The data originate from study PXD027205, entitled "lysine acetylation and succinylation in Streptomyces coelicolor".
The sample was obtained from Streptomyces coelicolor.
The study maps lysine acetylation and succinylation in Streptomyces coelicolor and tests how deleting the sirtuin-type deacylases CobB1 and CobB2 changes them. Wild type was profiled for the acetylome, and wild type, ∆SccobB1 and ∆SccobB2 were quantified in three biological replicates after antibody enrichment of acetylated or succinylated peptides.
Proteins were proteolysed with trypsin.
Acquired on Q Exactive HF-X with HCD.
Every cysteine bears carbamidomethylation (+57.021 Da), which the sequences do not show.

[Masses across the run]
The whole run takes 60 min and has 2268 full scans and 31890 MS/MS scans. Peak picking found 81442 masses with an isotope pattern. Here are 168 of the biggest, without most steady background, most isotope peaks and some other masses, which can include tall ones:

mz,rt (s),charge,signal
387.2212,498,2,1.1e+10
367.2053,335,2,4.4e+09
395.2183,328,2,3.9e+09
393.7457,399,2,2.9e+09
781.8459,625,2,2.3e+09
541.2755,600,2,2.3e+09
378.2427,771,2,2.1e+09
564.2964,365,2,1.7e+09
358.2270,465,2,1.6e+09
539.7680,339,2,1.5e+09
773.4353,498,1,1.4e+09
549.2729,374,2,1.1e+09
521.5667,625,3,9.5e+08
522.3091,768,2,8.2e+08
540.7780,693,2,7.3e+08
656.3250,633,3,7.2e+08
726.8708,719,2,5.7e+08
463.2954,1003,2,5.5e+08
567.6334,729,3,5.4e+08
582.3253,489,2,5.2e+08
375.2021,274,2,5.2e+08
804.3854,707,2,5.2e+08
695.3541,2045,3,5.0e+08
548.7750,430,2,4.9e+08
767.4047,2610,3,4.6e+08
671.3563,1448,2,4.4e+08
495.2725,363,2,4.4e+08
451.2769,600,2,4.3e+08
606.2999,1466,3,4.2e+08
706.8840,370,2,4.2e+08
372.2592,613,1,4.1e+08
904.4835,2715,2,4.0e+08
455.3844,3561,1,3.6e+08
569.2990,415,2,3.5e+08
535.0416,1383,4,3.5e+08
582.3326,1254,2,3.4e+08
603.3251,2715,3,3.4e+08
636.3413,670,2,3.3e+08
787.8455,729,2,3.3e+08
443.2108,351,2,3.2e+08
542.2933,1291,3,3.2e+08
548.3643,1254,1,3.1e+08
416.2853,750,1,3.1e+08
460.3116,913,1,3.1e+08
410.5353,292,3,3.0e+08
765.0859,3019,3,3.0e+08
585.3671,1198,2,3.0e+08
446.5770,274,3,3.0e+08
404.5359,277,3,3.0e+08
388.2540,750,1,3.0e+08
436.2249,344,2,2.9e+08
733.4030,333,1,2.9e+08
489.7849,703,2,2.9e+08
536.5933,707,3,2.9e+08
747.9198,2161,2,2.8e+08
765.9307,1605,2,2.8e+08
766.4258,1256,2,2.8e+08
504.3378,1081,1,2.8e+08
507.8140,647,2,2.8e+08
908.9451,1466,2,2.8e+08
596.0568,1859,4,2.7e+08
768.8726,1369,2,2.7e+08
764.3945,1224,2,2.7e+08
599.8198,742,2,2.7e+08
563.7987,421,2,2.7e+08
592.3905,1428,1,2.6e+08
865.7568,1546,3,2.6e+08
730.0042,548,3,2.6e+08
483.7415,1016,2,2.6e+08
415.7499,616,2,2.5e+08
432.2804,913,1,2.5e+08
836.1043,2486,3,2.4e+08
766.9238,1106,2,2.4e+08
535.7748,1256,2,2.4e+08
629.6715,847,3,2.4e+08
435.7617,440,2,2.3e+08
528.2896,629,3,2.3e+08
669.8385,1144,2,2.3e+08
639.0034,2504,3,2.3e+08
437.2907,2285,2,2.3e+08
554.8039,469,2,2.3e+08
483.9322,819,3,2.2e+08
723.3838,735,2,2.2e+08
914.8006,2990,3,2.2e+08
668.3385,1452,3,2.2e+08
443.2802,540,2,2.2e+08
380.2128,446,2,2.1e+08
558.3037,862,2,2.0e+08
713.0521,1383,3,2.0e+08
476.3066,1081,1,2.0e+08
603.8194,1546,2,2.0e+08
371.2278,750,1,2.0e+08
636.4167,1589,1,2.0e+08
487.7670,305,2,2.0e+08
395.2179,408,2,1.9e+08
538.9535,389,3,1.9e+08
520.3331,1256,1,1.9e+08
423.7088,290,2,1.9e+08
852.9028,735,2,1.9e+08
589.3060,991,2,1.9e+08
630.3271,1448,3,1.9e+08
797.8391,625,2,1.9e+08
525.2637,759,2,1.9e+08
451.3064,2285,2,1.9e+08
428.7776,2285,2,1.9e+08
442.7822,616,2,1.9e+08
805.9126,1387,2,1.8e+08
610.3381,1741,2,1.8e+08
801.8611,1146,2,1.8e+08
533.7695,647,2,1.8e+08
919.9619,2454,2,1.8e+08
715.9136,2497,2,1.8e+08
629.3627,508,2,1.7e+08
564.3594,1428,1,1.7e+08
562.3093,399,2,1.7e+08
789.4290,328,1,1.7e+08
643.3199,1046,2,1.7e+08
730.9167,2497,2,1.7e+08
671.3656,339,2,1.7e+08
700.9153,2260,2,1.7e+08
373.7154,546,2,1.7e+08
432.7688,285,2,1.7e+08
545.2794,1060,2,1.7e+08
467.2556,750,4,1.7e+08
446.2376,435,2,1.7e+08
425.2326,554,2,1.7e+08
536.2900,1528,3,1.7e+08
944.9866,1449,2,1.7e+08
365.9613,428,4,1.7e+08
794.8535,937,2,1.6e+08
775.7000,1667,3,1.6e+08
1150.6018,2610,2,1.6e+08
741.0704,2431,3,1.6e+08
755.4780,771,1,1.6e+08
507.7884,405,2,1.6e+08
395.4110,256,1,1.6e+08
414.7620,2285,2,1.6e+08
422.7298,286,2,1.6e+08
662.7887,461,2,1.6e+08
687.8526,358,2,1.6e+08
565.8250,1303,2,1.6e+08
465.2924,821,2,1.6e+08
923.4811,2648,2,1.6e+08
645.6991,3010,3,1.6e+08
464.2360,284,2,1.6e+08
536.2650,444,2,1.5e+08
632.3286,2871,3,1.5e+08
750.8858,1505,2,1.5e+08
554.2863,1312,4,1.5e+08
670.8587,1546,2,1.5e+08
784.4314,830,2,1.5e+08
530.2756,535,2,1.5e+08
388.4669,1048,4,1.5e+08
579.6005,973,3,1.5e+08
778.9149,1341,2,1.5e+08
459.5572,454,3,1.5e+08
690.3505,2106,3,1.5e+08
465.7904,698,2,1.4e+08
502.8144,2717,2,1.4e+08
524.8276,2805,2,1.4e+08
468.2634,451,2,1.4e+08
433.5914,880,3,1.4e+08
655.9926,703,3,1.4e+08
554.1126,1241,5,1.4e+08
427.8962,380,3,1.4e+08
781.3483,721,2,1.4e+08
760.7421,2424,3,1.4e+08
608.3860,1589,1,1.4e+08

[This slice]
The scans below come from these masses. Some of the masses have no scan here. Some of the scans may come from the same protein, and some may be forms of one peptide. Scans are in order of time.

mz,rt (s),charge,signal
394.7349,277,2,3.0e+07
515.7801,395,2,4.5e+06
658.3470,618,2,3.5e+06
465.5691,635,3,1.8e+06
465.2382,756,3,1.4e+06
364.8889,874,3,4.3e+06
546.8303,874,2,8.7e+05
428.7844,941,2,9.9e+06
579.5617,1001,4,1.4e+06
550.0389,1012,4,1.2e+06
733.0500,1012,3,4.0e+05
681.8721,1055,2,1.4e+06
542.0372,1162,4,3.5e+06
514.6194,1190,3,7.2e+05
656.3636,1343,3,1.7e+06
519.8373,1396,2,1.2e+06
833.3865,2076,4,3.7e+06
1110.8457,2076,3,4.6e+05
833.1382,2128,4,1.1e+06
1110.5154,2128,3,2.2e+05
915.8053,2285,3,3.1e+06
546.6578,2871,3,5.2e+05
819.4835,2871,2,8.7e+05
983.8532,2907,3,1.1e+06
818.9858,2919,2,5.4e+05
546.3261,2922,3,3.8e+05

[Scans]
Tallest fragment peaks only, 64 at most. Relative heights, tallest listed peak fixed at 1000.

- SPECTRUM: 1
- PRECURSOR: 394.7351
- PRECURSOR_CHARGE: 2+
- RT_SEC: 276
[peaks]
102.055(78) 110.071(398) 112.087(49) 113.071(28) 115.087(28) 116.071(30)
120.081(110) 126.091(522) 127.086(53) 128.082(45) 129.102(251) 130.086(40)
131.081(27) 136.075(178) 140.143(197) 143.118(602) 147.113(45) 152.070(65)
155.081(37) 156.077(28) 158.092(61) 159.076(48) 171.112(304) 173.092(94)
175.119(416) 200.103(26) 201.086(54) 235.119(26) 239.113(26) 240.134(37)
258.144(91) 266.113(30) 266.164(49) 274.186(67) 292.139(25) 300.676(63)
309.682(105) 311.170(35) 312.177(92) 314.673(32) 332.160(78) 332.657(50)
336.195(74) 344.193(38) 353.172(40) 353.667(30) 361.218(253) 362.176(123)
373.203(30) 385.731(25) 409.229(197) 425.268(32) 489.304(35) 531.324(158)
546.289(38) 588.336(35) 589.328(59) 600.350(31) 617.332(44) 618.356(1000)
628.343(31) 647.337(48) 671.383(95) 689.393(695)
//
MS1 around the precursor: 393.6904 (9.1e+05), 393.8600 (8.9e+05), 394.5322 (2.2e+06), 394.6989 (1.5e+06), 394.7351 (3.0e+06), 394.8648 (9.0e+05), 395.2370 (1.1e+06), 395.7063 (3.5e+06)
Peak identities: {"y5": 618.356, "y6": 689.393, "a2": 143.118, "K(ac)-NH3 immonium": 126.091, "y1": 175.119, "b2": 171.112, "y3": 361.218, "y4": 531.324, "y5 2+": 309.682, "y6-H2O": 671.383, "b3": 258.144, "y6-H2O 2+": 336.195, "y2": 274.186, "y5-H2O 2+": 300.676, "y1-NH3": 158.092, "R-NH3 immonium": 112.087, "y4 2+": 266.164, "int(AS)": 159.076, "y3-NH3": 344.193, "b3-H2O": 240.134, "y5-H2O": 600.350, "int(AS-CO)": 131.081, "precursor-H2O 2+": 385.731}
Assignment: VASK[Acetyl]SVR
How sure: 0.99
Source protein: Alanine racemase N-terminal domain-containing protein (SCO1609, O88066)

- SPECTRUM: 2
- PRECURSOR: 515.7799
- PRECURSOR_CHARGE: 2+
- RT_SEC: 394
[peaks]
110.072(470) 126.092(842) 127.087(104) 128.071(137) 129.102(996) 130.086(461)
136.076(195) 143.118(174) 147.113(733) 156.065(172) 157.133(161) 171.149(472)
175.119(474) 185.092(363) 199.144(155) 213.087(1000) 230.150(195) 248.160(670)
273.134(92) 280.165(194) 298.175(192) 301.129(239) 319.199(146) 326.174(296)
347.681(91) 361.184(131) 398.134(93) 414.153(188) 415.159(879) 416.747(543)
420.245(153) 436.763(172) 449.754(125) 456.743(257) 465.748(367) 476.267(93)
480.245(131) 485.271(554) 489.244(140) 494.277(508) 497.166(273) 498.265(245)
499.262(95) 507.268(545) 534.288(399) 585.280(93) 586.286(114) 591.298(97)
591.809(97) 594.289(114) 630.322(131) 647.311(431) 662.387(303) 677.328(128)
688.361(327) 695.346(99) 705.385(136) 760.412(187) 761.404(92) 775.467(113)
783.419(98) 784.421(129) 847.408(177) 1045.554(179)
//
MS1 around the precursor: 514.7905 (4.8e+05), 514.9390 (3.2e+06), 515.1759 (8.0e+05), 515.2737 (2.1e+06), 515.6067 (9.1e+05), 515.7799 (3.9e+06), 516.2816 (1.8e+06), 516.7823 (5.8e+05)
Peak identities: nothing assigned
Assignment: no confident match

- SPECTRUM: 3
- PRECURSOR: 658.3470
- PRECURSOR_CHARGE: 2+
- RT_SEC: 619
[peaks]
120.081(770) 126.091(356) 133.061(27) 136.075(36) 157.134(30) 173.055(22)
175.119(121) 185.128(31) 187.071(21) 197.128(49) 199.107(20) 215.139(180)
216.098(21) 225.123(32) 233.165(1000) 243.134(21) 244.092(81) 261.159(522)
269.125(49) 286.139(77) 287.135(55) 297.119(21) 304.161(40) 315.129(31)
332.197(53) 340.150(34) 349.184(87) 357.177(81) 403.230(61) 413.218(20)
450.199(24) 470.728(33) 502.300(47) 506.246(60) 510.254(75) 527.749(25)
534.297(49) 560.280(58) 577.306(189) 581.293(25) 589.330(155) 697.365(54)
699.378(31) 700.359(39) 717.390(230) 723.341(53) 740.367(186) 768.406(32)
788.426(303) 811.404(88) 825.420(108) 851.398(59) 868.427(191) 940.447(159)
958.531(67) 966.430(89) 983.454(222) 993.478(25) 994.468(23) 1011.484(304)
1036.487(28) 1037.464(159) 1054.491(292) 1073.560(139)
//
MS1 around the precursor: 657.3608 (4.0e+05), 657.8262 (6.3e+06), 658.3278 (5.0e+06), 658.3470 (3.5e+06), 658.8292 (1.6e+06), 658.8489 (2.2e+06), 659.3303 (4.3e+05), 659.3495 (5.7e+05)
Peak identities: {"K(ac)-NH3 immonium": 126.091, "y7": 788.426, "y6": 717.390, "a2": 215.139, "y5": 589.330, "y9": 1073.560, "y1": 175.119, "int(DK[Acetyl]A)": 357.177, "b4-H2O": 510.254, "y8": 958.531, "y3": 403.230, "y2-NH3": 287.135, "y4": 502.300, "y2": 304.161, "y6-NH3": 700.359, "b3-H2O": 340.150, "b2-H2O": 225.123, "y6-H2O": 699.378, "b5-H2O": 581.293, "b2": 243.134}
Assignment: EIDK[Acetyl]AQSVVER
How sure: 0.99
Source protein: Putative citrate synthase 2 (SCO4388, Q9K3V6)

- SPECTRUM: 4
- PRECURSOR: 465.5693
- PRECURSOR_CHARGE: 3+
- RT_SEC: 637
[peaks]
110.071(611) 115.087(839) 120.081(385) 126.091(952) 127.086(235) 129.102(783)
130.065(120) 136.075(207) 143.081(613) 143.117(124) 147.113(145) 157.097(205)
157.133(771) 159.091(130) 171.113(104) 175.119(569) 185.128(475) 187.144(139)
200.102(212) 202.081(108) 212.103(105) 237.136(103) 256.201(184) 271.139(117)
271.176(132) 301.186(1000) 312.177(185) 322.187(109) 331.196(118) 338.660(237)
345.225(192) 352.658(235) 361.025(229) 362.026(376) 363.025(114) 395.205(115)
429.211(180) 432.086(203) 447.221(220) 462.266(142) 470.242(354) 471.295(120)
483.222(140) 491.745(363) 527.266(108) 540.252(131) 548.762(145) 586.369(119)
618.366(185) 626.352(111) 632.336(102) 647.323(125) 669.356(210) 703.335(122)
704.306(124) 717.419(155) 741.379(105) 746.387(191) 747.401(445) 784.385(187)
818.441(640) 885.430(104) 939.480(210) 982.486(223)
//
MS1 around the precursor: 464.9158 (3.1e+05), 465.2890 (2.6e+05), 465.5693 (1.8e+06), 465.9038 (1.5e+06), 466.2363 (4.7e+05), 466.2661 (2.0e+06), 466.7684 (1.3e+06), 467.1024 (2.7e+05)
Peak identities: {"a2": 115.087, "b2": 143.081, "H immonium": 110.071, "y1": 175.119, "y7 2+": 491.745, "y7": 982.486, "b3": 200.102, "y4": 669.356, "y5": 784.385, "y2": 312.177, "y8 2+": 548.762, "y8-NH3 2+": 540.252, "W immonium": 159.091, "int(GVN)": 271.139, "b5-H2O": 395.205, "y6": 885.430}
Assignment: AAGVNPTDWK[Carbamyl]HR
How sure: 0.90
Source protein: Zinc-binding oxidoreductase (SCO0780, Q7AKR2)

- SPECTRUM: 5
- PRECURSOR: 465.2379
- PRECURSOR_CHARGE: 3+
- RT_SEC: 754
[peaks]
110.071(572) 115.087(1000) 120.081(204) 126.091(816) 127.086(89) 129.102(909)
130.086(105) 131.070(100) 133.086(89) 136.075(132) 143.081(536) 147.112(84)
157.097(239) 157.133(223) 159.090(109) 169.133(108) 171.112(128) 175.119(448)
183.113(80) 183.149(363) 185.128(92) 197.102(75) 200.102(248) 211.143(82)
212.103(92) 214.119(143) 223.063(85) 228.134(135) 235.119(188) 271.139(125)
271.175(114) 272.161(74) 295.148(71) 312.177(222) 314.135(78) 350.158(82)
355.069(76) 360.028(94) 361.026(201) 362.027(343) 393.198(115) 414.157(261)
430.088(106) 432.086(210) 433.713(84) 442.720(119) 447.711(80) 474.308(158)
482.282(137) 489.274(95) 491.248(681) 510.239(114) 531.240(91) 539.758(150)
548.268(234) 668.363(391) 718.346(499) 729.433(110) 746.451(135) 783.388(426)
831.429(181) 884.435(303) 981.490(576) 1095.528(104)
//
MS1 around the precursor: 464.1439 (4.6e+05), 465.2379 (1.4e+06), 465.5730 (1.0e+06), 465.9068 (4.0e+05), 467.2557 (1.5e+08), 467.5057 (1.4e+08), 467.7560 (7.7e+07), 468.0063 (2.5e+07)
Compared with scan 4, the neutral mass is about 0.99 Da lighter. The peaks in common include that scan's b2, b3, y1 and y2. Shifted by that mass, divided by the ion's charge: scan 4's y4 to 668.363, y5 to 783.388, y6 to 884.435, y7 to 981.490, y7 2+ to 491.248.
Peak identities: {"a2": 115.087, "int(GV-CO)": 129.102, "K(ac)-NH3 immonium": 126.091, "y7 2+": 491.248, "y7": 981.490, "H immonium": 110.071, "b2": 143.081, "y1": 175.119, "y5": 783.388, "y4": 668.363, "y6": 884.435, "b3": 200.102, "int(GV)": 157.097, "y8 2+": 548.268, "y2": 312.177, "y8-NH3 2+": 539.758, "int(VN)": 214.119, "y3": 482.282, "int(AGV)": 228.134, "int(GVN)": 271.139, "y6 2+": 442.720, "W immonium": 159.090, "y8": 1095.528, "int(NP)": 212.103, "y6-H2O 2+": 433.713, "int(PTD)": 314.135, "y2-NH3": 295.148}
Assignment: AAGVNPTDWK[Acetyl]HR
How sure: 0.99
Source protein: Zinc-binding oxidoreductase (SCO0780, Q7AKR2)

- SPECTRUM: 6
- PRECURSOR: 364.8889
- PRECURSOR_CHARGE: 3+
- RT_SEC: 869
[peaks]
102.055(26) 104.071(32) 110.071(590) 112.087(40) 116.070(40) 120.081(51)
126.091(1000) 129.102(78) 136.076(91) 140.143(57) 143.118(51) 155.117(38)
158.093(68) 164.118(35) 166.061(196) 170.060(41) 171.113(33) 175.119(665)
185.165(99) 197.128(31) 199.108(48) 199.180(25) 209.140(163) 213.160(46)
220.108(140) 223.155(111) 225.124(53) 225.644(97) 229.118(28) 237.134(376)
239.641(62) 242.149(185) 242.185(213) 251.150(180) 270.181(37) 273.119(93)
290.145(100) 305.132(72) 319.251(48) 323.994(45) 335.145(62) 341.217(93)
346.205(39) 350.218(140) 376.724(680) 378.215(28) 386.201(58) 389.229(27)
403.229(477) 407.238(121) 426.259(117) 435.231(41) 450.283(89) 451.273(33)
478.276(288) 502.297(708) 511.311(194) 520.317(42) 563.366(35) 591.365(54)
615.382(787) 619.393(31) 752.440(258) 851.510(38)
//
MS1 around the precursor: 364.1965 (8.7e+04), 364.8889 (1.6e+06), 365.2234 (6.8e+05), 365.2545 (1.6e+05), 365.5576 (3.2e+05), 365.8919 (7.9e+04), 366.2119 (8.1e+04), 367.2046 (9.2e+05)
Peak identities: {"K(ac)-NH3 immonium": 126.091, "y5": 615.382, "y4": 502.297, "y6 2+": 376.724, "y1": 175.119, "H immonium": 110.071, "y3": 403.229, "int(VH)": 237.134, "b4": 478.276, "y6": 752.440, "int(K[Acetyl]V-CO)": 242.185, "y8 2+": 511.311, "b2": 242.149, "int(HL)": 251.150, "int(VH-CO)": 209.140, "int(VHL)": 350.218, "int(K[Acetyl]VH)": 407.238, "y7 2+": 426.259, "int(HL-CO)": 223.155, "y2": 290.145, "int(LV-CO)": 185.165, "y2-NH3": 273.119, "b3": 341.217, "a4": 450.283, "y1-NH3": 158.093, "b4 2+": 239.641, "y3-NH3": 386.201, "b5": 591.365, "b2-NH3": 225.124, "K(ac) immonium": 143.118, "int(LV)": 213.160, "R-NH3 immonium": 112.087, "y7": 851.510, "int(K[Acetyl]V)": 270.181, "a5": 563.366, "b3 2+": 171.113, "int(LD)": 229.118}
Assignment: AK[Acetyl]VHLVLDR
How sure: 0.99
Source protein: VWFA domain-containing protein (SCO3791, Q9F2J0)

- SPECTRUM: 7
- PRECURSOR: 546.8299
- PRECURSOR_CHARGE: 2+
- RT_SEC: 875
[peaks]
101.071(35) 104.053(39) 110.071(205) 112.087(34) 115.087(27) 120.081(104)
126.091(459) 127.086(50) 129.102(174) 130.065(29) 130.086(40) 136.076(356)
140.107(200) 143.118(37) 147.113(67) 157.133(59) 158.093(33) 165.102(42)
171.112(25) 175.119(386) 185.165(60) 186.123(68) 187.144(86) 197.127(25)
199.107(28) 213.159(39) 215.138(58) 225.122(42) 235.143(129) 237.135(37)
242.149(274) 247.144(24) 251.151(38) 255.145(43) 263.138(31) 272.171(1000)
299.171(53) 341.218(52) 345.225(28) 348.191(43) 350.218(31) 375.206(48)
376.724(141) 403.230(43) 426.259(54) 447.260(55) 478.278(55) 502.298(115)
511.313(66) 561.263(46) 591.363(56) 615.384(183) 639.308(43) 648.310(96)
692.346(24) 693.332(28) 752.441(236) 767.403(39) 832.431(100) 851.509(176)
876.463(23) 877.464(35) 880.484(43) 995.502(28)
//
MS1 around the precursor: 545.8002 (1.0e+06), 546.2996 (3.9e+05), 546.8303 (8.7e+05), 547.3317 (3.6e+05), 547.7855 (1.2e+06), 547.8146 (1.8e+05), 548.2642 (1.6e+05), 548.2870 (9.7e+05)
Same neutral mass as scan 6, in a different charge state and at about the same time. The peaks in common include that scan's y3, y4, y5, y6, y6 2+, y7, y7 2+ and y8 2+.
Peak identities: {"K(ac)-NH3 immonium": 126.091, "y1": 175.119, "b2": 242.149, "y6": 752.441, "H immonium": 110.071, "y5": 615.384, "y7": 851.509, "y6 2+": 376.724, "y4": 502.298, "y8 2+": 511.313, "b5": 591.363, "b4": 478.278, "y7 2+": 426.259, "b3": 341.218, "y3": 403.230, "b2-NH3": 225.122, "K(ac) immonium": 143.118, "R-NH3 immonium": 112.087, "y1-NH3": 158.093, "int(VHL)": 350.218}
Assignment: AK[Acetyl]VHLVLDR
How sure: 0.99
Source protein: VWFA domain-containing protein (SCO3791, Q9F2J0)

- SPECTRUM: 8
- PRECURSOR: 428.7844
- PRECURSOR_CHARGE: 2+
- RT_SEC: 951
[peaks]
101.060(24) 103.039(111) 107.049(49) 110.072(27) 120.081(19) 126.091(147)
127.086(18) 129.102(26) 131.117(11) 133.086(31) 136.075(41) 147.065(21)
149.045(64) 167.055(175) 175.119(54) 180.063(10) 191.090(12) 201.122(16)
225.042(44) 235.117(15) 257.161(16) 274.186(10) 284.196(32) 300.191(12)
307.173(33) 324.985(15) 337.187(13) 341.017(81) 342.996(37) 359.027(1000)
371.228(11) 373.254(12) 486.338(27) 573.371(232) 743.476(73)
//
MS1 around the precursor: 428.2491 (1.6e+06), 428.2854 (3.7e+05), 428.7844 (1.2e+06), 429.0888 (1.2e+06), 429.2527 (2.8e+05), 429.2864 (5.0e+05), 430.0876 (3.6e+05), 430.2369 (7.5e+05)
Peak identities: {"y5": 573.371, "K(ac)-NH3 immonium": 126.091, "y1": 175.119, "b2": 284.196, "y4": 486.338, "y2-NH3": 257.161, "y3": 373.254, "b3": 371.228, "y2": 274.186}
Assignment: K[Acetyl]LSLVVR
How sure: 0.95
Source protein: Polyphosphate kinase (ppk, Q9KZV6)

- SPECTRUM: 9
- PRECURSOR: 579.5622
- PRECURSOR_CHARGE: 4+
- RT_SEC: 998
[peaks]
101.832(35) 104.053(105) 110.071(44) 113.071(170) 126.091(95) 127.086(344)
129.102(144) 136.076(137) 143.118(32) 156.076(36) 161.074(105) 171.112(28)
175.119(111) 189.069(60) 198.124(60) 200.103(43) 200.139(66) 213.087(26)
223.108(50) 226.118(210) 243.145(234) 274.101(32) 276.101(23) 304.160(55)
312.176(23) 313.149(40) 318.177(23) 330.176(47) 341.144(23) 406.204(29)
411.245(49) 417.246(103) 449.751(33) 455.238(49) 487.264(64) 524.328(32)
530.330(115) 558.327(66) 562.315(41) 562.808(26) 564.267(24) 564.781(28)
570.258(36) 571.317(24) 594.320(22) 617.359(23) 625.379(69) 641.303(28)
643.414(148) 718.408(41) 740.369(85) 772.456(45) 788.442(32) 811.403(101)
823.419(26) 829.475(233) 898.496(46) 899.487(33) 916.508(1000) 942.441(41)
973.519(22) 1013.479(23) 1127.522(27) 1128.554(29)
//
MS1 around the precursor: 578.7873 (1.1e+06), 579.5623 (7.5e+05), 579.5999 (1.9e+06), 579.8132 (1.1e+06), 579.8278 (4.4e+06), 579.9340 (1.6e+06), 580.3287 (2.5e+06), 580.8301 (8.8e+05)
Peak identities: {"b8": 916.508, "Y immonium": 136.076, "y1": 175.119, "K(ac)-NH3 immonium": 126.091, "y5": 625.379, "b9 2+": 487.264, "y3": 411.245, "b8-H2O": 898.496, "H immonium": 110.071, "b8-H2O 2+": 449.751, "K(ac) immonium": 143.118, "y6": 788.442, "y4": 524.328, "int(PDQ)": 341.144, "y2": 312.176, "b11 2+": 594.320, "b9": 973.519}
Assignment: ISHK[Acetyl]HASLGITPDQYTIVHR
How sure: 0.90
Source protein: Flavohemoprotein (hmpA1, Q9L131)

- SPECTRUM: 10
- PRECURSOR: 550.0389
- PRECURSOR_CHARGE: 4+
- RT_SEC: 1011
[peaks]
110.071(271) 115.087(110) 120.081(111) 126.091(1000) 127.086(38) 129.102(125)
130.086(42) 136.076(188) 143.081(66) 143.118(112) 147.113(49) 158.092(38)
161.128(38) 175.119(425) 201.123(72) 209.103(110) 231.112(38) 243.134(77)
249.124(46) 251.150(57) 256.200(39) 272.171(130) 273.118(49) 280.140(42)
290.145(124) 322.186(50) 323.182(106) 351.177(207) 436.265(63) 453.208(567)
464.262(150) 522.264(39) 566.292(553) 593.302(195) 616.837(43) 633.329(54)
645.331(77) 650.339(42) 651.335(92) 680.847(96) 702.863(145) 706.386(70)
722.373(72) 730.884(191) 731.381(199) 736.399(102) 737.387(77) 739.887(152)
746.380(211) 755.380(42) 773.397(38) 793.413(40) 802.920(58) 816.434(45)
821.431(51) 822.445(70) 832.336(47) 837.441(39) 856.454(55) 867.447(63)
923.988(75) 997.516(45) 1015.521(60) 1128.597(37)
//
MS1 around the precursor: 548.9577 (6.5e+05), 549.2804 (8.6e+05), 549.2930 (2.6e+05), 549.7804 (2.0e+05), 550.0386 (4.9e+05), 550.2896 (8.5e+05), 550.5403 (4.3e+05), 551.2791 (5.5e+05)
Peak identities: {"K(ac)-NH3 immonium": 126.091, "y3": 453.208, "y4": 566.292, "y1": 175.119, "H immonium": 110.071, "y13 2+": 746.380, "b4": 351.177, "b15 2+": 731.381, "b6": 593.302, "Y immonium": 136.076, "b5": 464.262, "y12 2+": 702.863, "y2": 290.145, "K(ac) immonium": 143.118, "a2": 115.087, "int(AH)": 209.103, "a4": 323.182, "y5": 736.399, "b14 2+": 680.847, "int(LE)": 243.134, "b13 2+": 645.331, "y16 2+": 923.988, "b15-H2O 2+": 722.373, "int(LS)": 201.123, "b7": 706.386, "b2": 143.081, "a5": 436.265, "y15 2+": 867.447, "y14 2+": 802.920, "int(HL)": 251.150, "int(AHL)": 322.186, "y2-NH3": 273.118, "b16 2+": 816.434, "y10 2+": 616.837, "int(AAH)": 280.140, "b8": 793.413, "y6": 837.441, "y1-NH3": 158.092}
Assignment: AAAHLELSGDRPAATK[Acetyl]LYDR
How sure: 0.99
Source protein: SEC-C domain-containing protein (SCO2855, Q9RD96)

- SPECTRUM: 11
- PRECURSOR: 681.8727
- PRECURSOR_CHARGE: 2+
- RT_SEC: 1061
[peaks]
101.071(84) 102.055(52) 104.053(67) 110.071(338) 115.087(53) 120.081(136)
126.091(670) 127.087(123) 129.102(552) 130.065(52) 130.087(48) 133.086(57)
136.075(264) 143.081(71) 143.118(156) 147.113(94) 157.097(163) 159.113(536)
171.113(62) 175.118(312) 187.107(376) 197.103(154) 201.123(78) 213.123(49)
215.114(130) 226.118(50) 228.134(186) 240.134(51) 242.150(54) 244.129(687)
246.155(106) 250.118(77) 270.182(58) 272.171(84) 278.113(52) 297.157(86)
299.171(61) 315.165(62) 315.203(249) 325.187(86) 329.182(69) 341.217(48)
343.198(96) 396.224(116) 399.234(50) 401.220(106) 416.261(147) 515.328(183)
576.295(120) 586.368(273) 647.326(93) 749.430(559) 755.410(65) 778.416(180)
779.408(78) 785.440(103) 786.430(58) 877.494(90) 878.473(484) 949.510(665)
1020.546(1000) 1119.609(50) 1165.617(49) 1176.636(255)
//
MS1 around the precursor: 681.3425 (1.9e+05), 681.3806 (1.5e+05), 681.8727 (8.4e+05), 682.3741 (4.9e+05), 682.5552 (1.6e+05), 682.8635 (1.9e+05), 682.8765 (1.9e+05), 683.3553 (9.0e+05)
Peak identities: {"y9": 1020.546, "b3": 244.129, "K(ac)-NH3 immonium": 126.091, "y8": 949.510, "y6": 749.430, "int(VG-CO)": 129.102, "a2": 159.113, "y7": 878.473, "b2": 187.107, "y1": 175.118, "y5": 586.368, "Y immonium": 136.075, "y11": 1176.636, "a4": 315.203, "int(GVA)": 228.134, "y4": 515.328, "int(VG)": 157.097, "K(ac) immonium": 143.118, "y3": 416.261, "b5-H2O": 396.224, "y2": 246.155, "b4": 343.198, "b4-H2O": 325.187, "int(AA)": 143.081, "int(VA)": 171.113, "int(GVAA)": 299.171, "int(VK[Acetyl])": 270.182, "int(K[Acetyl]A)": 242.150, "int(AA-CO)": 115.087, "E immonium": 102.055, "y3-NH3": 399.234, "b3-H2O": 226.118, "y10": 1119.609, "int(AVK[Acetyl])": 341.217}
Assignment: SVGVAAEYAVK[Acetyl]AR
How sure: 0.99
Source protein: Heparin-binding hemagglutinin (SCO4199, Q9FCH0)

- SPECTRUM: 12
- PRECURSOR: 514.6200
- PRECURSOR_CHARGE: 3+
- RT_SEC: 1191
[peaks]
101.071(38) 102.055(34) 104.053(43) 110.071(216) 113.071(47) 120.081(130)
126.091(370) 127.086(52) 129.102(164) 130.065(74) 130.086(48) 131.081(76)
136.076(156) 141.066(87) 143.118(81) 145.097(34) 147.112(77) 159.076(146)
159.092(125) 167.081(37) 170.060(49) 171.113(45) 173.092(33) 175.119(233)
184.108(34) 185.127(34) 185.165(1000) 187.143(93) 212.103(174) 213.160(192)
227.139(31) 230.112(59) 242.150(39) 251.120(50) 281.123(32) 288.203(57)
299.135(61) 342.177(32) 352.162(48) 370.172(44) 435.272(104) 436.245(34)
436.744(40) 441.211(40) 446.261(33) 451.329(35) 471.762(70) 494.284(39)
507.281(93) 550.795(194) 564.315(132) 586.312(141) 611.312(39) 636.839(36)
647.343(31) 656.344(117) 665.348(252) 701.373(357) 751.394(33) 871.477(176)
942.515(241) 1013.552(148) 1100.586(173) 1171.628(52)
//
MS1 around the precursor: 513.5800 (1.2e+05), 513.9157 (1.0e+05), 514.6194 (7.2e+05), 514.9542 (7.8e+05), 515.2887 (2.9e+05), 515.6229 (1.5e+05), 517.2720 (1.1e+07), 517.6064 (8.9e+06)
Peak identities: {"a2": 185.165, "K(ac)-NH3 immonium": 126.091, "y5": 701.373, "y12 2+": 665.348, "y7": 942.515, "y1": 175.119, "H immonium": 110.071, "y9 2+": 550.795, "b2": 213.160, "y6": 871.477, "int(GTA-H2O)": 212.103, "y9": 1100.586, "y8": 1013.552, "int(GT)": 159.076, "y10 2+": 586.312, "y4": 564.315, "F immonium": 120.081, "y12-H2O 2+": 656.344, "y3": 435.272, "y8 2+": 507.281, "int(GT-H2O)": 141.066, "K(ac) immonium": 143.118, "int(GT-CO)": 131.081, "y7 2+": 471.762, "int(GTA)": 230.112, "y2": 288.203, "y10": 1171.628, "int(IG)": 171.113, "int(AK[Acetyl])": 242.150, "y11 2+": 636.839, "E immonium": 102.055, "y6 2+": 436.245, "int(TA-CO)": 145.097, "int(TA)": 173.092}
Assignment: VIGTASAAK[Acetyl]HEFLR
How sure: 0.99
Source protein: Zinc-binding oxidoreductase (SCO0780, Q7AKR2)

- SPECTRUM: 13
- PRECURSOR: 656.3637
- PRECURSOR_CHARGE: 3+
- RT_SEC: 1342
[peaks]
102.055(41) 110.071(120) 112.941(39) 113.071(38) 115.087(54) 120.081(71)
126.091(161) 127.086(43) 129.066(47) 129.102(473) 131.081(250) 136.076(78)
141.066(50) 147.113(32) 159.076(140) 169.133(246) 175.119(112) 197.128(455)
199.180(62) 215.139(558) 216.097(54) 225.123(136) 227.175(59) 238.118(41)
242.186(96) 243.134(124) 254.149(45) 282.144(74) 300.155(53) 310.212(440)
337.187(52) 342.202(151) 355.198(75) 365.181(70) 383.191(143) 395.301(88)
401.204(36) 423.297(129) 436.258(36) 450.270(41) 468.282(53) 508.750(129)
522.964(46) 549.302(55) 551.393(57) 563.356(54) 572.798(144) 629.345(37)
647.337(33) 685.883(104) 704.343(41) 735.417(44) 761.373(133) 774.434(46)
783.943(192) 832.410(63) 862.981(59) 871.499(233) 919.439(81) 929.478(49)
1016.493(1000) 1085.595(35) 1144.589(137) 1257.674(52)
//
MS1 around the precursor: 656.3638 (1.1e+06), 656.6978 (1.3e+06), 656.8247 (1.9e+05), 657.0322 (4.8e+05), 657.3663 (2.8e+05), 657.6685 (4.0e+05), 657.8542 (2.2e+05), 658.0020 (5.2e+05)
Peak identities: {"y11": 1016.493, "a2": 215.139, "int(PV)": 197.128, "int(PVL)": 310.212, "int(GT-CO)": 131.081, "int(PV-CO)": 169.133, "y16 2+": 783.943, "K(ac)-NH3 immonium": 126.091, "y12 2+": 572.798, "b4-H2O": 383.191, "int(GT)": 159.076, "y12": 1144.589, "b2-H2O": 225.123, "y8": 761.373, "y11 2+": 508.750, "int(PVLL)": 423.297, "b2": 243.134, "y1": 175.119, "y14 2+": 685.883, "int(LK)": 242.186, "y10": 919.439, "int(GTPV)": 355.198, "b3-H2O": 282.144, "y9": 832.410, "int(LL-CO)": 199.180, "int(LL)": 227.175, "y18 2+": 862.981, "int(PVLLK)": 551.393, "int(SAG)": 216.097, "b3": 300.155, "y13": 1257.674, "int(GT-H2O)": 141.066, "int(AG)": 129.066, "y15 2+": 735.417, "a1": 102.055, "y13 2+": 629.345, "b4": 401.204}
Assignment: EIGTPVLLKPSAGGGGK[Acetyl]GMR
How sure: 0.99
Source protein: Biotin-dependent 3-methylcrotonyl-coenzyme A carboxylase alpha1 subunit (accC, Q9L076)

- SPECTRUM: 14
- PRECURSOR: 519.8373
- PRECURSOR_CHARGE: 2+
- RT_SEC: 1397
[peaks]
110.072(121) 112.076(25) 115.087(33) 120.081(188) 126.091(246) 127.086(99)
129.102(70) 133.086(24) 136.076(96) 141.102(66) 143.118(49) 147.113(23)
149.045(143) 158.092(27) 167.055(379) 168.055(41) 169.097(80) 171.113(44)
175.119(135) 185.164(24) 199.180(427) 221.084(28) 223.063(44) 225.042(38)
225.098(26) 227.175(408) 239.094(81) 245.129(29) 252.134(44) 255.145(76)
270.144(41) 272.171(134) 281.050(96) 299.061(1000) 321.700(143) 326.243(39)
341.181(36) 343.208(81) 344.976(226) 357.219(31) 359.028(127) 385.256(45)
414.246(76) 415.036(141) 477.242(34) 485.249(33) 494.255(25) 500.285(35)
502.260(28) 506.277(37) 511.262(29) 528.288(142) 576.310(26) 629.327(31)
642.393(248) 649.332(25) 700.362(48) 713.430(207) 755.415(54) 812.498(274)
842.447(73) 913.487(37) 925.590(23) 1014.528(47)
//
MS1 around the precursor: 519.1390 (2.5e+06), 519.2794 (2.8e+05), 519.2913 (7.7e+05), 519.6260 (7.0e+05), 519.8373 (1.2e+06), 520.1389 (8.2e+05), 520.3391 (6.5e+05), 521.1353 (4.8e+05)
Peak identities: {"a2": 199.180, "b2": 227.175, "y7": 812.498, "y5": 642.393, "K(ac)-NH3 immonium": 126.091, "y6": 713.430, "y5 2+": 321.700, "y1": 175.119, "K(ac) immonium": 143.118, "b3": 326.243, "y6 2+": 357.219, "y1-NH3": 158.092, "y8": 925.590}
Assignment: LLVAPK[Acetyl]SLR
How sure: 0.99
Source protein: Polyphosphate kinase (ppk, Q9KZV6)

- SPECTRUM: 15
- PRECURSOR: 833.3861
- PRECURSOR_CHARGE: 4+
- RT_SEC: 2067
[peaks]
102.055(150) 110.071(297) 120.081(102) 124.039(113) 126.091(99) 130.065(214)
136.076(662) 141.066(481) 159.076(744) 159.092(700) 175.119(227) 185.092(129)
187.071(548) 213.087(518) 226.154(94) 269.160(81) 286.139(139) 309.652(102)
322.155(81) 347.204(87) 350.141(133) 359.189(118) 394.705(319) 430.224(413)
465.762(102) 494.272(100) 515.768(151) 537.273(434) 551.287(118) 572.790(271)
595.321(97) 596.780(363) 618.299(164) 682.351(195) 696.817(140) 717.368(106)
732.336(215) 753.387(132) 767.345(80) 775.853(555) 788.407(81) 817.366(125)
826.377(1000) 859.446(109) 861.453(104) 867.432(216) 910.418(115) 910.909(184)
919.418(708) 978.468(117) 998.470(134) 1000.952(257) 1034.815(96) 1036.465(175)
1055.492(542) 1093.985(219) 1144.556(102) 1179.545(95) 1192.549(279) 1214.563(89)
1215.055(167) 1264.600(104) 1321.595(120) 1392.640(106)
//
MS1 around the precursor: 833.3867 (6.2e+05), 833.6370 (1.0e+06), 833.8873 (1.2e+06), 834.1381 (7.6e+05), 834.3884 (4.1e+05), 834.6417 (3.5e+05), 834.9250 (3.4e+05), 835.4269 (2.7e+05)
Peak identities: {"y16 2+": 826.377, "a2": 159.076, "y17 2+": 919.418, "W immonium": 159.092, "Y immonium": 136.076, "y15 2+": 775.853, "b2": 187.071, "y10": 1055.492, "int(PD)": 213.087, "y11 2+": 596.780, "H immonium": 110.071, "y11": 1192.549, "b11 2+": 572.790, "y18 2+": 1000.952, "y1": 175.119, "y20 2+": 1093.985, "y8": 867.432, "y14 2+": 732.336, "y6": 682.351, "y17-NH3 2+": 910.909, "y19 2+": 1036.465, "int(PDPK[Carbamyl]H)": 618.299, "E immonium": 102.055, "y13 2+": 696.817, "int(AVD)": 286.139, "y9": 998.470, "y7": 753.387, "int(PD-CO)": 185.092, "y16-H2O 2+": 817.366, "y12": 1321.595, "y17-H2O 2+": 910.418, "int(PDPK[Carbamyl]HV)": 717.368, "y13": 1392.640, "F immonium": 120.081, "y4": 494.272, "y5": 595.321, "y3": 347.204, "int(PK[Carbamyl])": 269.160, "y15-NH3 2+": 767.345}
Assignment: GEPDPK[Carbamyl]HVAAVDAYWTSAAEHGMNASTFTAR
How sure: 0.85
Source protein: Putative citrate synthase 2 (SCO4388, Q9K3V6)

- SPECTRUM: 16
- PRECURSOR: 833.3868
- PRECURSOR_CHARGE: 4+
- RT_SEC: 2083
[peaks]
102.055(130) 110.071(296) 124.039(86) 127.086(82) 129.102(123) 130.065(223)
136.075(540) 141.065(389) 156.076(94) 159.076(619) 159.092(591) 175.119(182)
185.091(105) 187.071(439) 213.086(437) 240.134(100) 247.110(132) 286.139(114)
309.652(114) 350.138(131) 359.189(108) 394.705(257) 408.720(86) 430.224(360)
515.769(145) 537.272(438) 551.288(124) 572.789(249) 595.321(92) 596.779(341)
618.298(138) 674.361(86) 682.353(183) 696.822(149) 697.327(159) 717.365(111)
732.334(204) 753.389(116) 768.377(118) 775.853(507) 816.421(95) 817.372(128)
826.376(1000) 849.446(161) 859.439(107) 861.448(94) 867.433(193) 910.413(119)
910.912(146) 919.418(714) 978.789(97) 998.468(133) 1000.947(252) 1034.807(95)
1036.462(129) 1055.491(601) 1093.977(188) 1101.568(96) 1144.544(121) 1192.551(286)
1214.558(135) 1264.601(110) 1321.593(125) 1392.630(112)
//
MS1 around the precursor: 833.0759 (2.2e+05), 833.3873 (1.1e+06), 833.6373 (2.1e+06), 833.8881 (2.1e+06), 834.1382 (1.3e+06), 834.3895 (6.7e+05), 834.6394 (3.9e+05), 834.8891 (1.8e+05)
The same precursor as scan 15 and at about the same time. Shared peaks include that scan's y13 2+, y14 2+, y15 2+, y16 2+, y17 2+, y18 2+, y19 2+ and y20 2+.
Peak identities: {"y16 2+": 826.376, "y17 2+": 919.418, "a2": 159.076, "y10": 1055.491, "W immonium": 159.092, "Y immonium": 136.075, "y15 2+": 775.853, "b2": 187.071, "int(PD)": 213.086, "y11 2+": 596.779, "H immonium": 110.071, "y11": 1192.551, "y18 2+": 1000.947, "b11 2+": 572.789, "y14 2+": 732.334, "y8": 867.433, "y20 2+": 1093.977, "y6": 682.353, "y1": 175.119, "y13 2+ 13C": 697.327, "y13 2+": 696.822, "y17-NH3 2+": 910.912, "int(PDPK[Carbamyl]H)": 618.298, "y23 2+": 1214.558, "y9": 998.468, "E immonium": 102.055, "y19 2+": 1036.462, "y16-H2O 2+": 817.372, "y12": 1321.593, "y17-H2O 2+": 910.413, "y7": 753.389, "int(AVD)": 286.139, "y13": 1392.630, "int(PDPK[Carbamyl]HV)": 717.365, "int(PD-CO)": 185.091, "y5": 595.321}
Assignment: GEPDPK[Carbamyl]HVAAVDAYWTSAAEHGMNASTFTAR
How sure: 0.85
Source protein: Putative citrate synthase 2 (SCO4388, Q9K3V6)

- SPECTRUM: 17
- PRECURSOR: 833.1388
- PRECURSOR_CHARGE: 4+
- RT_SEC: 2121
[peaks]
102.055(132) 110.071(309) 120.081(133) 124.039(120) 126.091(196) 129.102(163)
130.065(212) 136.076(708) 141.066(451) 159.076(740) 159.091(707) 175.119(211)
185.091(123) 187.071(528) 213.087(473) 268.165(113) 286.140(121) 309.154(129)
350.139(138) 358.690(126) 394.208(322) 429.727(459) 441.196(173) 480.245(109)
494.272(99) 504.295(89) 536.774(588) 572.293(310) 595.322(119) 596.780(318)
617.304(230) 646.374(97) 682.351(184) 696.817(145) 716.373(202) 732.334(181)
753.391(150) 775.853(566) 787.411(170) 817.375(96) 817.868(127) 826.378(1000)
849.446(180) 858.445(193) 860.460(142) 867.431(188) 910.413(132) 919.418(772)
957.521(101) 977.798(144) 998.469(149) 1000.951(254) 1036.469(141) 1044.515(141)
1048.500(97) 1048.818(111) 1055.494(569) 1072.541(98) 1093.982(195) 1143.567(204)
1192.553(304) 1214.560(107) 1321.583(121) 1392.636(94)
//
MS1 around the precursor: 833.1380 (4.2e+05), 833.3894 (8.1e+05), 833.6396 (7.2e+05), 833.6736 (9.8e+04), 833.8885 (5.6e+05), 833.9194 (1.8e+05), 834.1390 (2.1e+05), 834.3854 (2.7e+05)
Against scan 15, the neutral mass is about 0.99 Da lighter. Shared peaks include scan 15's y13 2+, y14 2+, y15 2+, y16 2+, y17 2+, y18 2+, y19 2+ and y20 2+. Shifted by that mass, divided by the ion's charge: scan 15's b11 2+ to 572.293.
Peak identities: {"y16 2+": 826.378, "y17 2+": 919.418, "a2": 159.076, "Y immonium": 136.076, "W immonium": 159.091, "y10": 1055.494, "y15 2+": 775.853, "b2": 187.071, "int(PD)": 213.087, "y11 2+": 596.780, "b11 2+": 572.293, "H immonium": 110.071, "y11": 1192.553, "y18 2+": 1000.951, "int(PDPK[Acetyl]H)": 617.304, "y1": 175.119, "int(PDPK[Acetyl]HV)": 716.373, "K(ac)-NH3 immonium": 126.091, "y20 2+": 1093.982, "y8": 867.431, "y6": 682.351, "y14 2+": 732.334, "y7": 753.391, "y9": 998.469, "y13 2+": 696.817, "y27 3+": 977.798, "b10": 1044.515, "y19 2+": 1036.469, "F immonium": 120.081, "E immonium": 102.055, "y17-H2O 2+": 910.413, "y16-NH3 2+": 817.868, "int(PD-CO)": 185.091, "int(AVD)": 286.140, "y12": 1321.583, "y5": 595.322, "int(PK[Acetyl])": 268.165, "int(PDPK[Acetyl])": 480.245, "y23 2+": 1214.560, "y4": 494.272, "y29 3+": 1048.500, "y16-H2O 2+": 817.375, "y13": 1392.636, "int(PK[Acetyl]HV)": 504.295}
Assignment: GEPDPK[Acetyl]HVAAVDAYWTSAAEHGMNASTFTAR
How sure: 0.99
Source protein: Putative citrate synthase 2 (SCO4388, Q9K3V6)

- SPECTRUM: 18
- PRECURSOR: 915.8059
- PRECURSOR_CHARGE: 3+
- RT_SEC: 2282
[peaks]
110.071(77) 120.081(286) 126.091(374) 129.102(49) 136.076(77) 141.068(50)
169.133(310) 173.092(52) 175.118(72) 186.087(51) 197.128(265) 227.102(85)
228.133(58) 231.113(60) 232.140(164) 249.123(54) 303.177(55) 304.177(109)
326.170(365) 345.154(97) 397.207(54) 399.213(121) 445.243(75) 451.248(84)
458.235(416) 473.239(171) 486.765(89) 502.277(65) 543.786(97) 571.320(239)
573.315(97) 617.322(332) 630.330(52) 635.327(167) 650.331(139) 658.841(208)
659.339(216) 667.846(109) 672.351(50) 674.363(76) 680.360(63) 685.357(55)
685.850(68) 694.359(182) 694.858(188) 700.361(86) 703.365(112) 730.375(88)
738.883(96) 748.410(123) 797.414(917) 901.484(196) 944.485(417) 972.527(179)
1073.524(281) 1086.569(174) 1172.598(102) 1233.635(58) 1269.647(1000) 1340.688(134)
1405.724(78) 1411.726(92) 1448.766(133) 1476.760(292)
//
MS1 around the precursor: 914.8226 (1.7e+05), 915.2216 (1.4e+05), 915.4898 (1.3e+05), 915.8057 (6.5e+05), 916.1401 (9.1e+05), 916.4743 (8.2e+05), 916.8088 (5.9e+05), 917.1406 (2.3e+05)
Peak identities: {"y11": 1269.647, "y7": 797.414, "y8": 944.485, "y4": 458.235, "K(ac)-NH3 immonium": 126.091, "int(PVE)": 326.170, "b11 2+": 617.322, "int(PV-CO)": 169.133, "b14": 1476.760, "F immonium": 120.081, "y9": 1073.524, "int(PV)": 197.128, "y5": 571.320, "b12-NH3 2+": 659.339, "b12-H2O 2+": 658.841, "b8": 901.484, "b13-NH3 2+": 694.858, "b13-H2O 2+": 694.359, "b9": 972.527, "b10": 1086.569, "int(PVEF)": 473.239, "y11 2+": 635.327, "y2": 232.140, "y12": 1340.688, "a14": 1448.766, "y7 2+": 399.213, "b13 2+": 703.365, "b2": 304.177, "b12 2+": 667.846, "y10": 1172.598, "b5": 573.315, "b10 2+": 543.786, "b14 2+": 738.883, "y13": 1411.726, "b9 2+": 486.765, "b14-NH3 2+": 730.375, "y6": 700.361, "int(PE)": 227.102, "b8 2+": 451.248, "b13": 1405.724, "b6": 674.363, "y1": 175.118, "b4": 502.277, "int(FT-H2O)": 231.113, "b11": 1233.635, "int(GK[Acetyl])": 228.133, "int(FT)": 249.123, "int(APVE)": 397.207, "int(TA)": 173.092, "int(AN)": 186.087}
Assignment: RFPTATGK[Acetyl]ANFTAAPVEFPELPEGR
How sure: 0.99
Source protein: Formate dehydrogenase (SCO2004, Q9S2J9)

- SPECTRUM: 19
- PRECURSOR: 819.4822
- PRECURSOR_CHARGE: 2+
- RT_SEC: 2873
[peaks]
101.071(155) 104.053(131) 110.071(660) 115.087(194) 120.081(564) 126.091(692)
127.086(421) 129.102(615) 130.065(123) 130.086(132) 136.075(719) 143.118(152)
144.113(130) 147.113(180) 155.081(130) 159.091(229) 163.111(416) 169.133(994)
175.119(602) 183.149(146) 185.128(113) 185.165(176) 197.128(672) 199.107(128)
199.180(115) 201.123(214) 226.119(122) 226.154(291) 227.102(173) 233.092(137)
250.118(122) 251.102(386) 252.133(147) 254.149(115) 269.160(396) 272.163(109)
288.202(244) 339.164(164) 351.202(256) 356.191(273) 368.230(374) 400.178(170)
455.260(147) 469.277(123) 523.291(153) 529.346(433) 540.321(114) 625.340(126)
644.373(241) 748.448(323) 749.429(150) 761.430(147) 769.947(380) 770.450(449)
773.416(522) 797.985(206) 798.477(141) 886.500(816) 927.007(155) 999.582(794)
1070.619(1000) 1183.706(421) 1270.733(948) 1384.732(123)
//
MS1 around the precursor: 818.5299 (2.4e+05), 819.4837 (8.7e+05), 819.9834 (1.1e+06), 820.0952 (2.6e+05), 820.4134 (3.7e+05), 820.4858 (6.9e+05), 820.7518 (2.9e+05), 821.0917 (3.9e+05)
Peak identities: {"y9": 1070.619, "a2": 169.133, "y11": 1270.733, "y7": 886.500, "y8": 999.582, "b2": 197.128, "y1": 175.119, "y6": 773.416, "y13 2+ 13C": 770.450, "y4": 529.346, "y10": 1183.706, "int(PK[Carbamyl])": 269.160, "y13 2+": 769.947, "b3": 368.230, "int(PK[Carbamyl]S)": 356.191, "b3-NH3": 351.202, "y2": 288.202, "y5": 644.373, "int(SL)": 201.123, "Q immonium": 101.071, "y13-NH3 2+": 761.430, "b4": 455.260, "int(PK[Carbamyl]SL)": 469.277, "int(SLA-H2O)": 254.149, "int(LA)": 185.128, "int(SLA)": 272.163}
Assignment: VPK[Carbamyl]SLALLEDQLLR
How sure: 0.90
Source protein: Ribosomal RNA large subunit methyltransferase G (rlmG, Q9K3L9)

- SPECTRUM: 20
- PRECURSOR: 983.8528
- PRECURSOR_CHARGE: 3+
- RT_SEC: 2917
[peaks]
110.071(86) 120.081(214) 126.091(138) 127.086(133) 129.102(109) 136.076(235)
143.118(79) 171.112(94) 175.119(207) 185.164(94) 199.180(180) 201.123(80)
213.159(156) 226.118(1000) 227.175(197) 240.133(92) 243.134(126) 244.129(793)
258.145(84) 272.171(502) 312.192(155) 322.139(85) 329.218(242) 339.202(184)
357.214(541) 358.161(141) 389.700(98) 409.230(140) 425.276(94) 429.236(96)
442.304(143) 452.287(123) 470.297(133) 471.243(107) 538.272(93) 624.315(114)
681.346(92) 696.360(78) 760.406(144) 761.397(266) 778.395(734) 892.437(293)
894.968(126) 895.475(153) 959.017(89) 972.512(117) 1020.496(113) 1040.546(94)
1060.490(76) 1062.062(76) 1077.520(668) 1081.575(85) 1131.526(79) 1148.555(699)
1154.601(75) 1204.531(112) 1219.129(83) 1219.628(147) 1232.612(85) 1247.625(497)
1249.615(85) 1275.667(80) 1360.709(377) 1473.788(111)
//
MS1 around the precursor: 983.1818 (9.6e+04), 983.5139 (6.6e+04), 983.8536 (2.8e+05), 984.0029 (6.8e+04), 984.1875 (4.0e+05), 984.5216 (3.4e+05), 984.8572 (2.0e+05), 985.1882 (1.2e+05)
Peak identities: {"b3-H2O": 226.118, "b3": 244.129, "y7": 778.395, "y11": 1148.555, "y10": 1077.520, "b4": 357.214, "y2": 272.171, "y12": 1247.625, "y13": 1360.709, "y8": 892.437, "a4": 329.218, "Y immonium": 136.076, "y1": 175.119, "int(LL)": 227.175, "b4-H2O": 339.202, "int(LL-CO)": 199.180, "int(VL)": 213.159, "y17 2+ 13C": 895.475, "a5": 442.304, "int(LED)": 358.161, "y3": 409.230, "K(ac)-NH3 immonium": 126.091, "b5": 470.297, "y17 2+": 894.968, "int(LE)": 243.134, "b5-H2O": 452.287, "b9-H2O": 972.512, "y5": 624.315, "y9": 1020.496, "y14": 1473.788, "int(LLED)": 471.243, "y7 2+": 389.700, "int(SDLI)": 429.236, "int(VL-CO)": 185.164, "int(VA)": 171.112, "int(K[Acetyl]S-H2O)": 240.133, "y6": 681.346, "H immonium": 110.071, "int(K[Acetyl]S)": 258.145, "y11-NH3": 1131.526, "K(ac) immonium": 143.118, "b7-H2O": 696.360, "y10-NH3": 1060.490, "b22-NH3 2+": 1154.601}
Assignment: GSVLLEDLYK[Acetyl]SDLIIVAGQNPGTNHPR via the M+1 peak
How sure: 0.99
Source protein: Formate dehydrogenase (SCO2004, Q9S2J9)

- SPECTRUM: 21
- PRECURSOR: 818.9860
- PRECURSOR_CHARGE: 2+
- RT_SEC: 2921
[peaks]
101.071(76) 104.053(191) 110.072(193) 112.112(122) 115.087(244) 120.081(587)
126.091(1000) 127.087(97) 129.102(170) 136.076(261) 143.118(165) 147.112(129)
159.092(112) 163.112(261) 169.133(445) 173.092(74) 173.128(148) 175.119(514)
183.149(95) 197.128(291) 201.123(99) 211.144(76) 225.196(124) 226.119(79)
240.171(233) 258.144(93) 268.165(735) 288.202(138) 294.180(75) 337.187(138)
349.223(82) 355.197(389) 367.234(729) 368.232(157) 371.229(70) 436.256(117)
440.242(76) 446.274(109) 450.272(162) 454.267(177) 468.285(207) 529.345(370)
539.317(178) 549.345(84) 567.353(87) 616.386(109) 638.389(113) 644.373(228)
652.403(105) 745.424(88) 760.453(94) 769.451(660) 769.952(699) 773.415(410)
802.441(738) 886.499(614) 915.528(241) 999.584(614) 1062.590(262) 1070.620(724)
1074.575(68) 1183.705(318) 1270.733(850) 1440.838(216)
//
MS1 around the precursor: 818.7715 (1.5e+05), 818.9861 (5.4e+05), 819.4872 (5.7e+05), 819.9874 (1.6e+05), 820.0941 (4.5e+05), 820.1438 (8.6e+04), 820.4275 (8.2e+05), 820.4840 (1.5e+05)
Relative to scan 19, this peptide measures about 0.99 Da lighter. Recurring here: scan 19's y4, y5, y6, y7, y8, y9, y10 and y11. Moved by the same mass, divided by the ion's charge: that scan's b3 to 367.234, b4 to 454.267, y13 2+ to 769.451.
Peak identities: {"K(ac)-NH3 immonium": 126.091, "y11": 1270.733, "int(PK[Acetyl])": 268.165, "b3": 367.234, "y9": 1070.620, "y13 2+ 13C": 769.952, "y13 2+": 769.451, "y7": 886.499, "y8": 999.584, "y1": 175.119, "a2": 169.133, "y6": 773.415, "int(PK[Acetyl]S)": 355.197, "y4": 529.345, "y10": 1183.705, "b2": 197.128, "int(PK[Acetyl]-CO)": 240.171, "y5": 644.373, "y12": 1440.838, "int(PK[Acetyl]SL)": 468.285, "int(PK[Acetyl]SLA)": 539.317, "b4": 454.267, "K(ac) immonium": 143.118, "int(SL-CO)": 173.128, "int(PK[Acetyl]S-H2O)": 337.187, "y2": 288.202, "b4-H2O": 436.256, "b6": 638.389, "int(PK[Acetyl]SLAL)": 652.403, "int(SL)": 201.123, "y13-H2O 2+": 760.453, "int(K[Acetyl]S)": 258.144, "b5": 567.353, "b5-H2O": 549.345, "b3-H2O": 349.223, "Q immonium": 101.071, "int(K[Acetyl]SL)": 371.229}
Assignment: VPK[Acetyl]SLALLEDQLLR
How sure: 0.99
Source protein: Ribosomal RNA large subunit methyltransferase G (rlmG, Q9K3L9)

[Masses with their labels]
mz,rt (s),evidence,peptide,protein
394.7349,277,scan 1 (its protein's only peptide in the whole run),VASK[Acetyl]SVR,Alanine racemase N-terminal domain-containing protein (O88066) (rests on one peptide)
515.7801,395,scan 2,not assigned,-
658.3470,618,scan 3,EIDK[Acetyl]AQSVVER,Putative citrate synthase 2 (Q9K3V6)
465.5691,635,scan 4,AAGVNPTDWK[Carbamyl]HR,Zinc-binding oxidoreductase (Q7AKR2)
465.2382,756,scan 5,AAGVNPTDWK[Acetyl]HR,Zinc-binding oxidoreductase (Q7AKR2)
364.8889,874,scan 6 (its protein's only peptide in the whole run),AK[Acetyl]VHLVLDR,VWFA domain-containing protein (Q9F2J0) (rests on one peptide)
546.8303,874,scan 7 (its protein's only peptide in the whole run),AK[Acetyl]VHLVLDR,VWFA domain-containing protein (Q9F2J0) (rests on one peptide)
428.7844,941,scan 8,K[Acetyl]LSLVVR,ppk
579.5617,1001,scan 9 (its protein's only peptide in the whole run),ISHK[Acetyl]HASLGITPDQYTIVHR,hmpA1 (rests on one peptide)
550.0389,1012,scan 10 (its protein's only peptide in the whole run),AAAHLELSGDRPAATK[Acetyl]LYDR,SEC-C domain-containing protein (Q9RD96) (rests on one peptide)
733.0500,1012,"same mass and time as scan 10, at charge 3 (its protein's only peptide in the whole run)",AAAHLELSGDRPAATK[Acetyl]LYDR,SEC-C domain-containing protein (Q9RD96) (rests on one peptide)
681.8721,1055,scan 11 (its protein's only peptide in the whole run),SVGVAAEYAVK[Acetyl]AR,Heparin-binding hemagglutinin (Q9FCH0) (rests on one peptide)
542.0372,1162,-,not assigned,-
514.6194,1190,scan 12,VIGTASAAK[Acetyl]HEFLR,Zinc-binding oxidoreductase (Q7AKR2)
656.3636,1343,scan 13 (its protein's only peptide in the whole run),EIGTPVLLKPSAGGGGK[Acetyl]GMR,accC (rests on one peptide)
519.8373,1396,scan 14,LLVAPK[Acetyl]SLR,ppk
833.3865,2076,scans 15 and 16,GEPDPK[Carbamyl]HVAAVDAYWTSAAEHGMNASTFTAR,Putative citrate synthase 2 (Q9K3V6)
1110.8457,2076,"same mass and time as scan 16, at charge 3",GEPDPK[Carbamyl]HVAAVDAYWTSAAEHGMNASTFTAR,Putative citrate synthase 2 (Q9K3V6)
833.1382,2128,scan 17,GEPDPK[Acetyl]HVAAVDAYWTSAAEHGMNASTFTAR,Putative citrate synthase 2 (Q9K3V6)
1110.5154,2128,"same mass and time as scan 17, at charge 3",GEPDPK[Acetyl]HVAAVDAYWTSAAEHGMNASTFTAR,Putative citrate synthase 2 (Q9K3V6)
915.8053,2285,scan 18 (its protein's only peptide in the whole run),RFPTATGK[Acetyl]ANFTAAPVEFPELPEGR,Formate dehydrogenase (Q9S2J9) (rests on one peptide)
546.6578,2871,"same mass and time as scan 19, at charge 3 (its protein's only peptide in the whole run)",VPK[Carbamyl]SLALLEDQLLR,rlmG (rests on one peptide)
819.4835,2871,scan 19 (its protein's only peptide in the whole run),VPK[Carbamyl]SLALLEDQLLR,rlmG (rests on one peptide)
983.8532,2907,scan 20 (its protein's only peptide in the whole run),GSVLLEDLYK[Acetyl]SDLIIVAGQNPGTNHPR via the M+1 peak,Formate dehydrogenase (Q9S2J9) (rests on one peptide)
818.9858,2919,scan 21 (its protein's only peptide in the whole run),VPK[Acetyl]SLALLEDQLLR,rlmG (rests on one peptide)
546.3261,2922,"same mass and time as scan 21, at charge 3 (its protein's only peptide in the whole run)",VPK[Acetyl]SLALLEDQLLR,rlmG (rests on one peptide)

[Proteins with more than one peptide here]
- Scans 3, 15, 16 and 17: 2 peptides of Putative citrate synthase 2 (SCO4388, Q9K3V6). These scans cover residues 155-165 and 172-202 of its 387 residues.
- Scans 4, 5 and 12: 2 peptides of Zinc-binding oxidoreductase (SCO0780, Q7AKR2). These scans cover residues 39-50 and 173-186 of its 313 residues.
- Scans 8 and 14: 2 peptides of Polyphosphate kinase (ppk, Q9KZV6). These scans cover residues 491-497 and 557-565 of its 746 residues.
- Scans 18 and 20: 2 peptides of Formate dehydrogenase (SCO2004, Q9S2J9). These scans cover residues 211-237 and 617-641 of its 759 residues.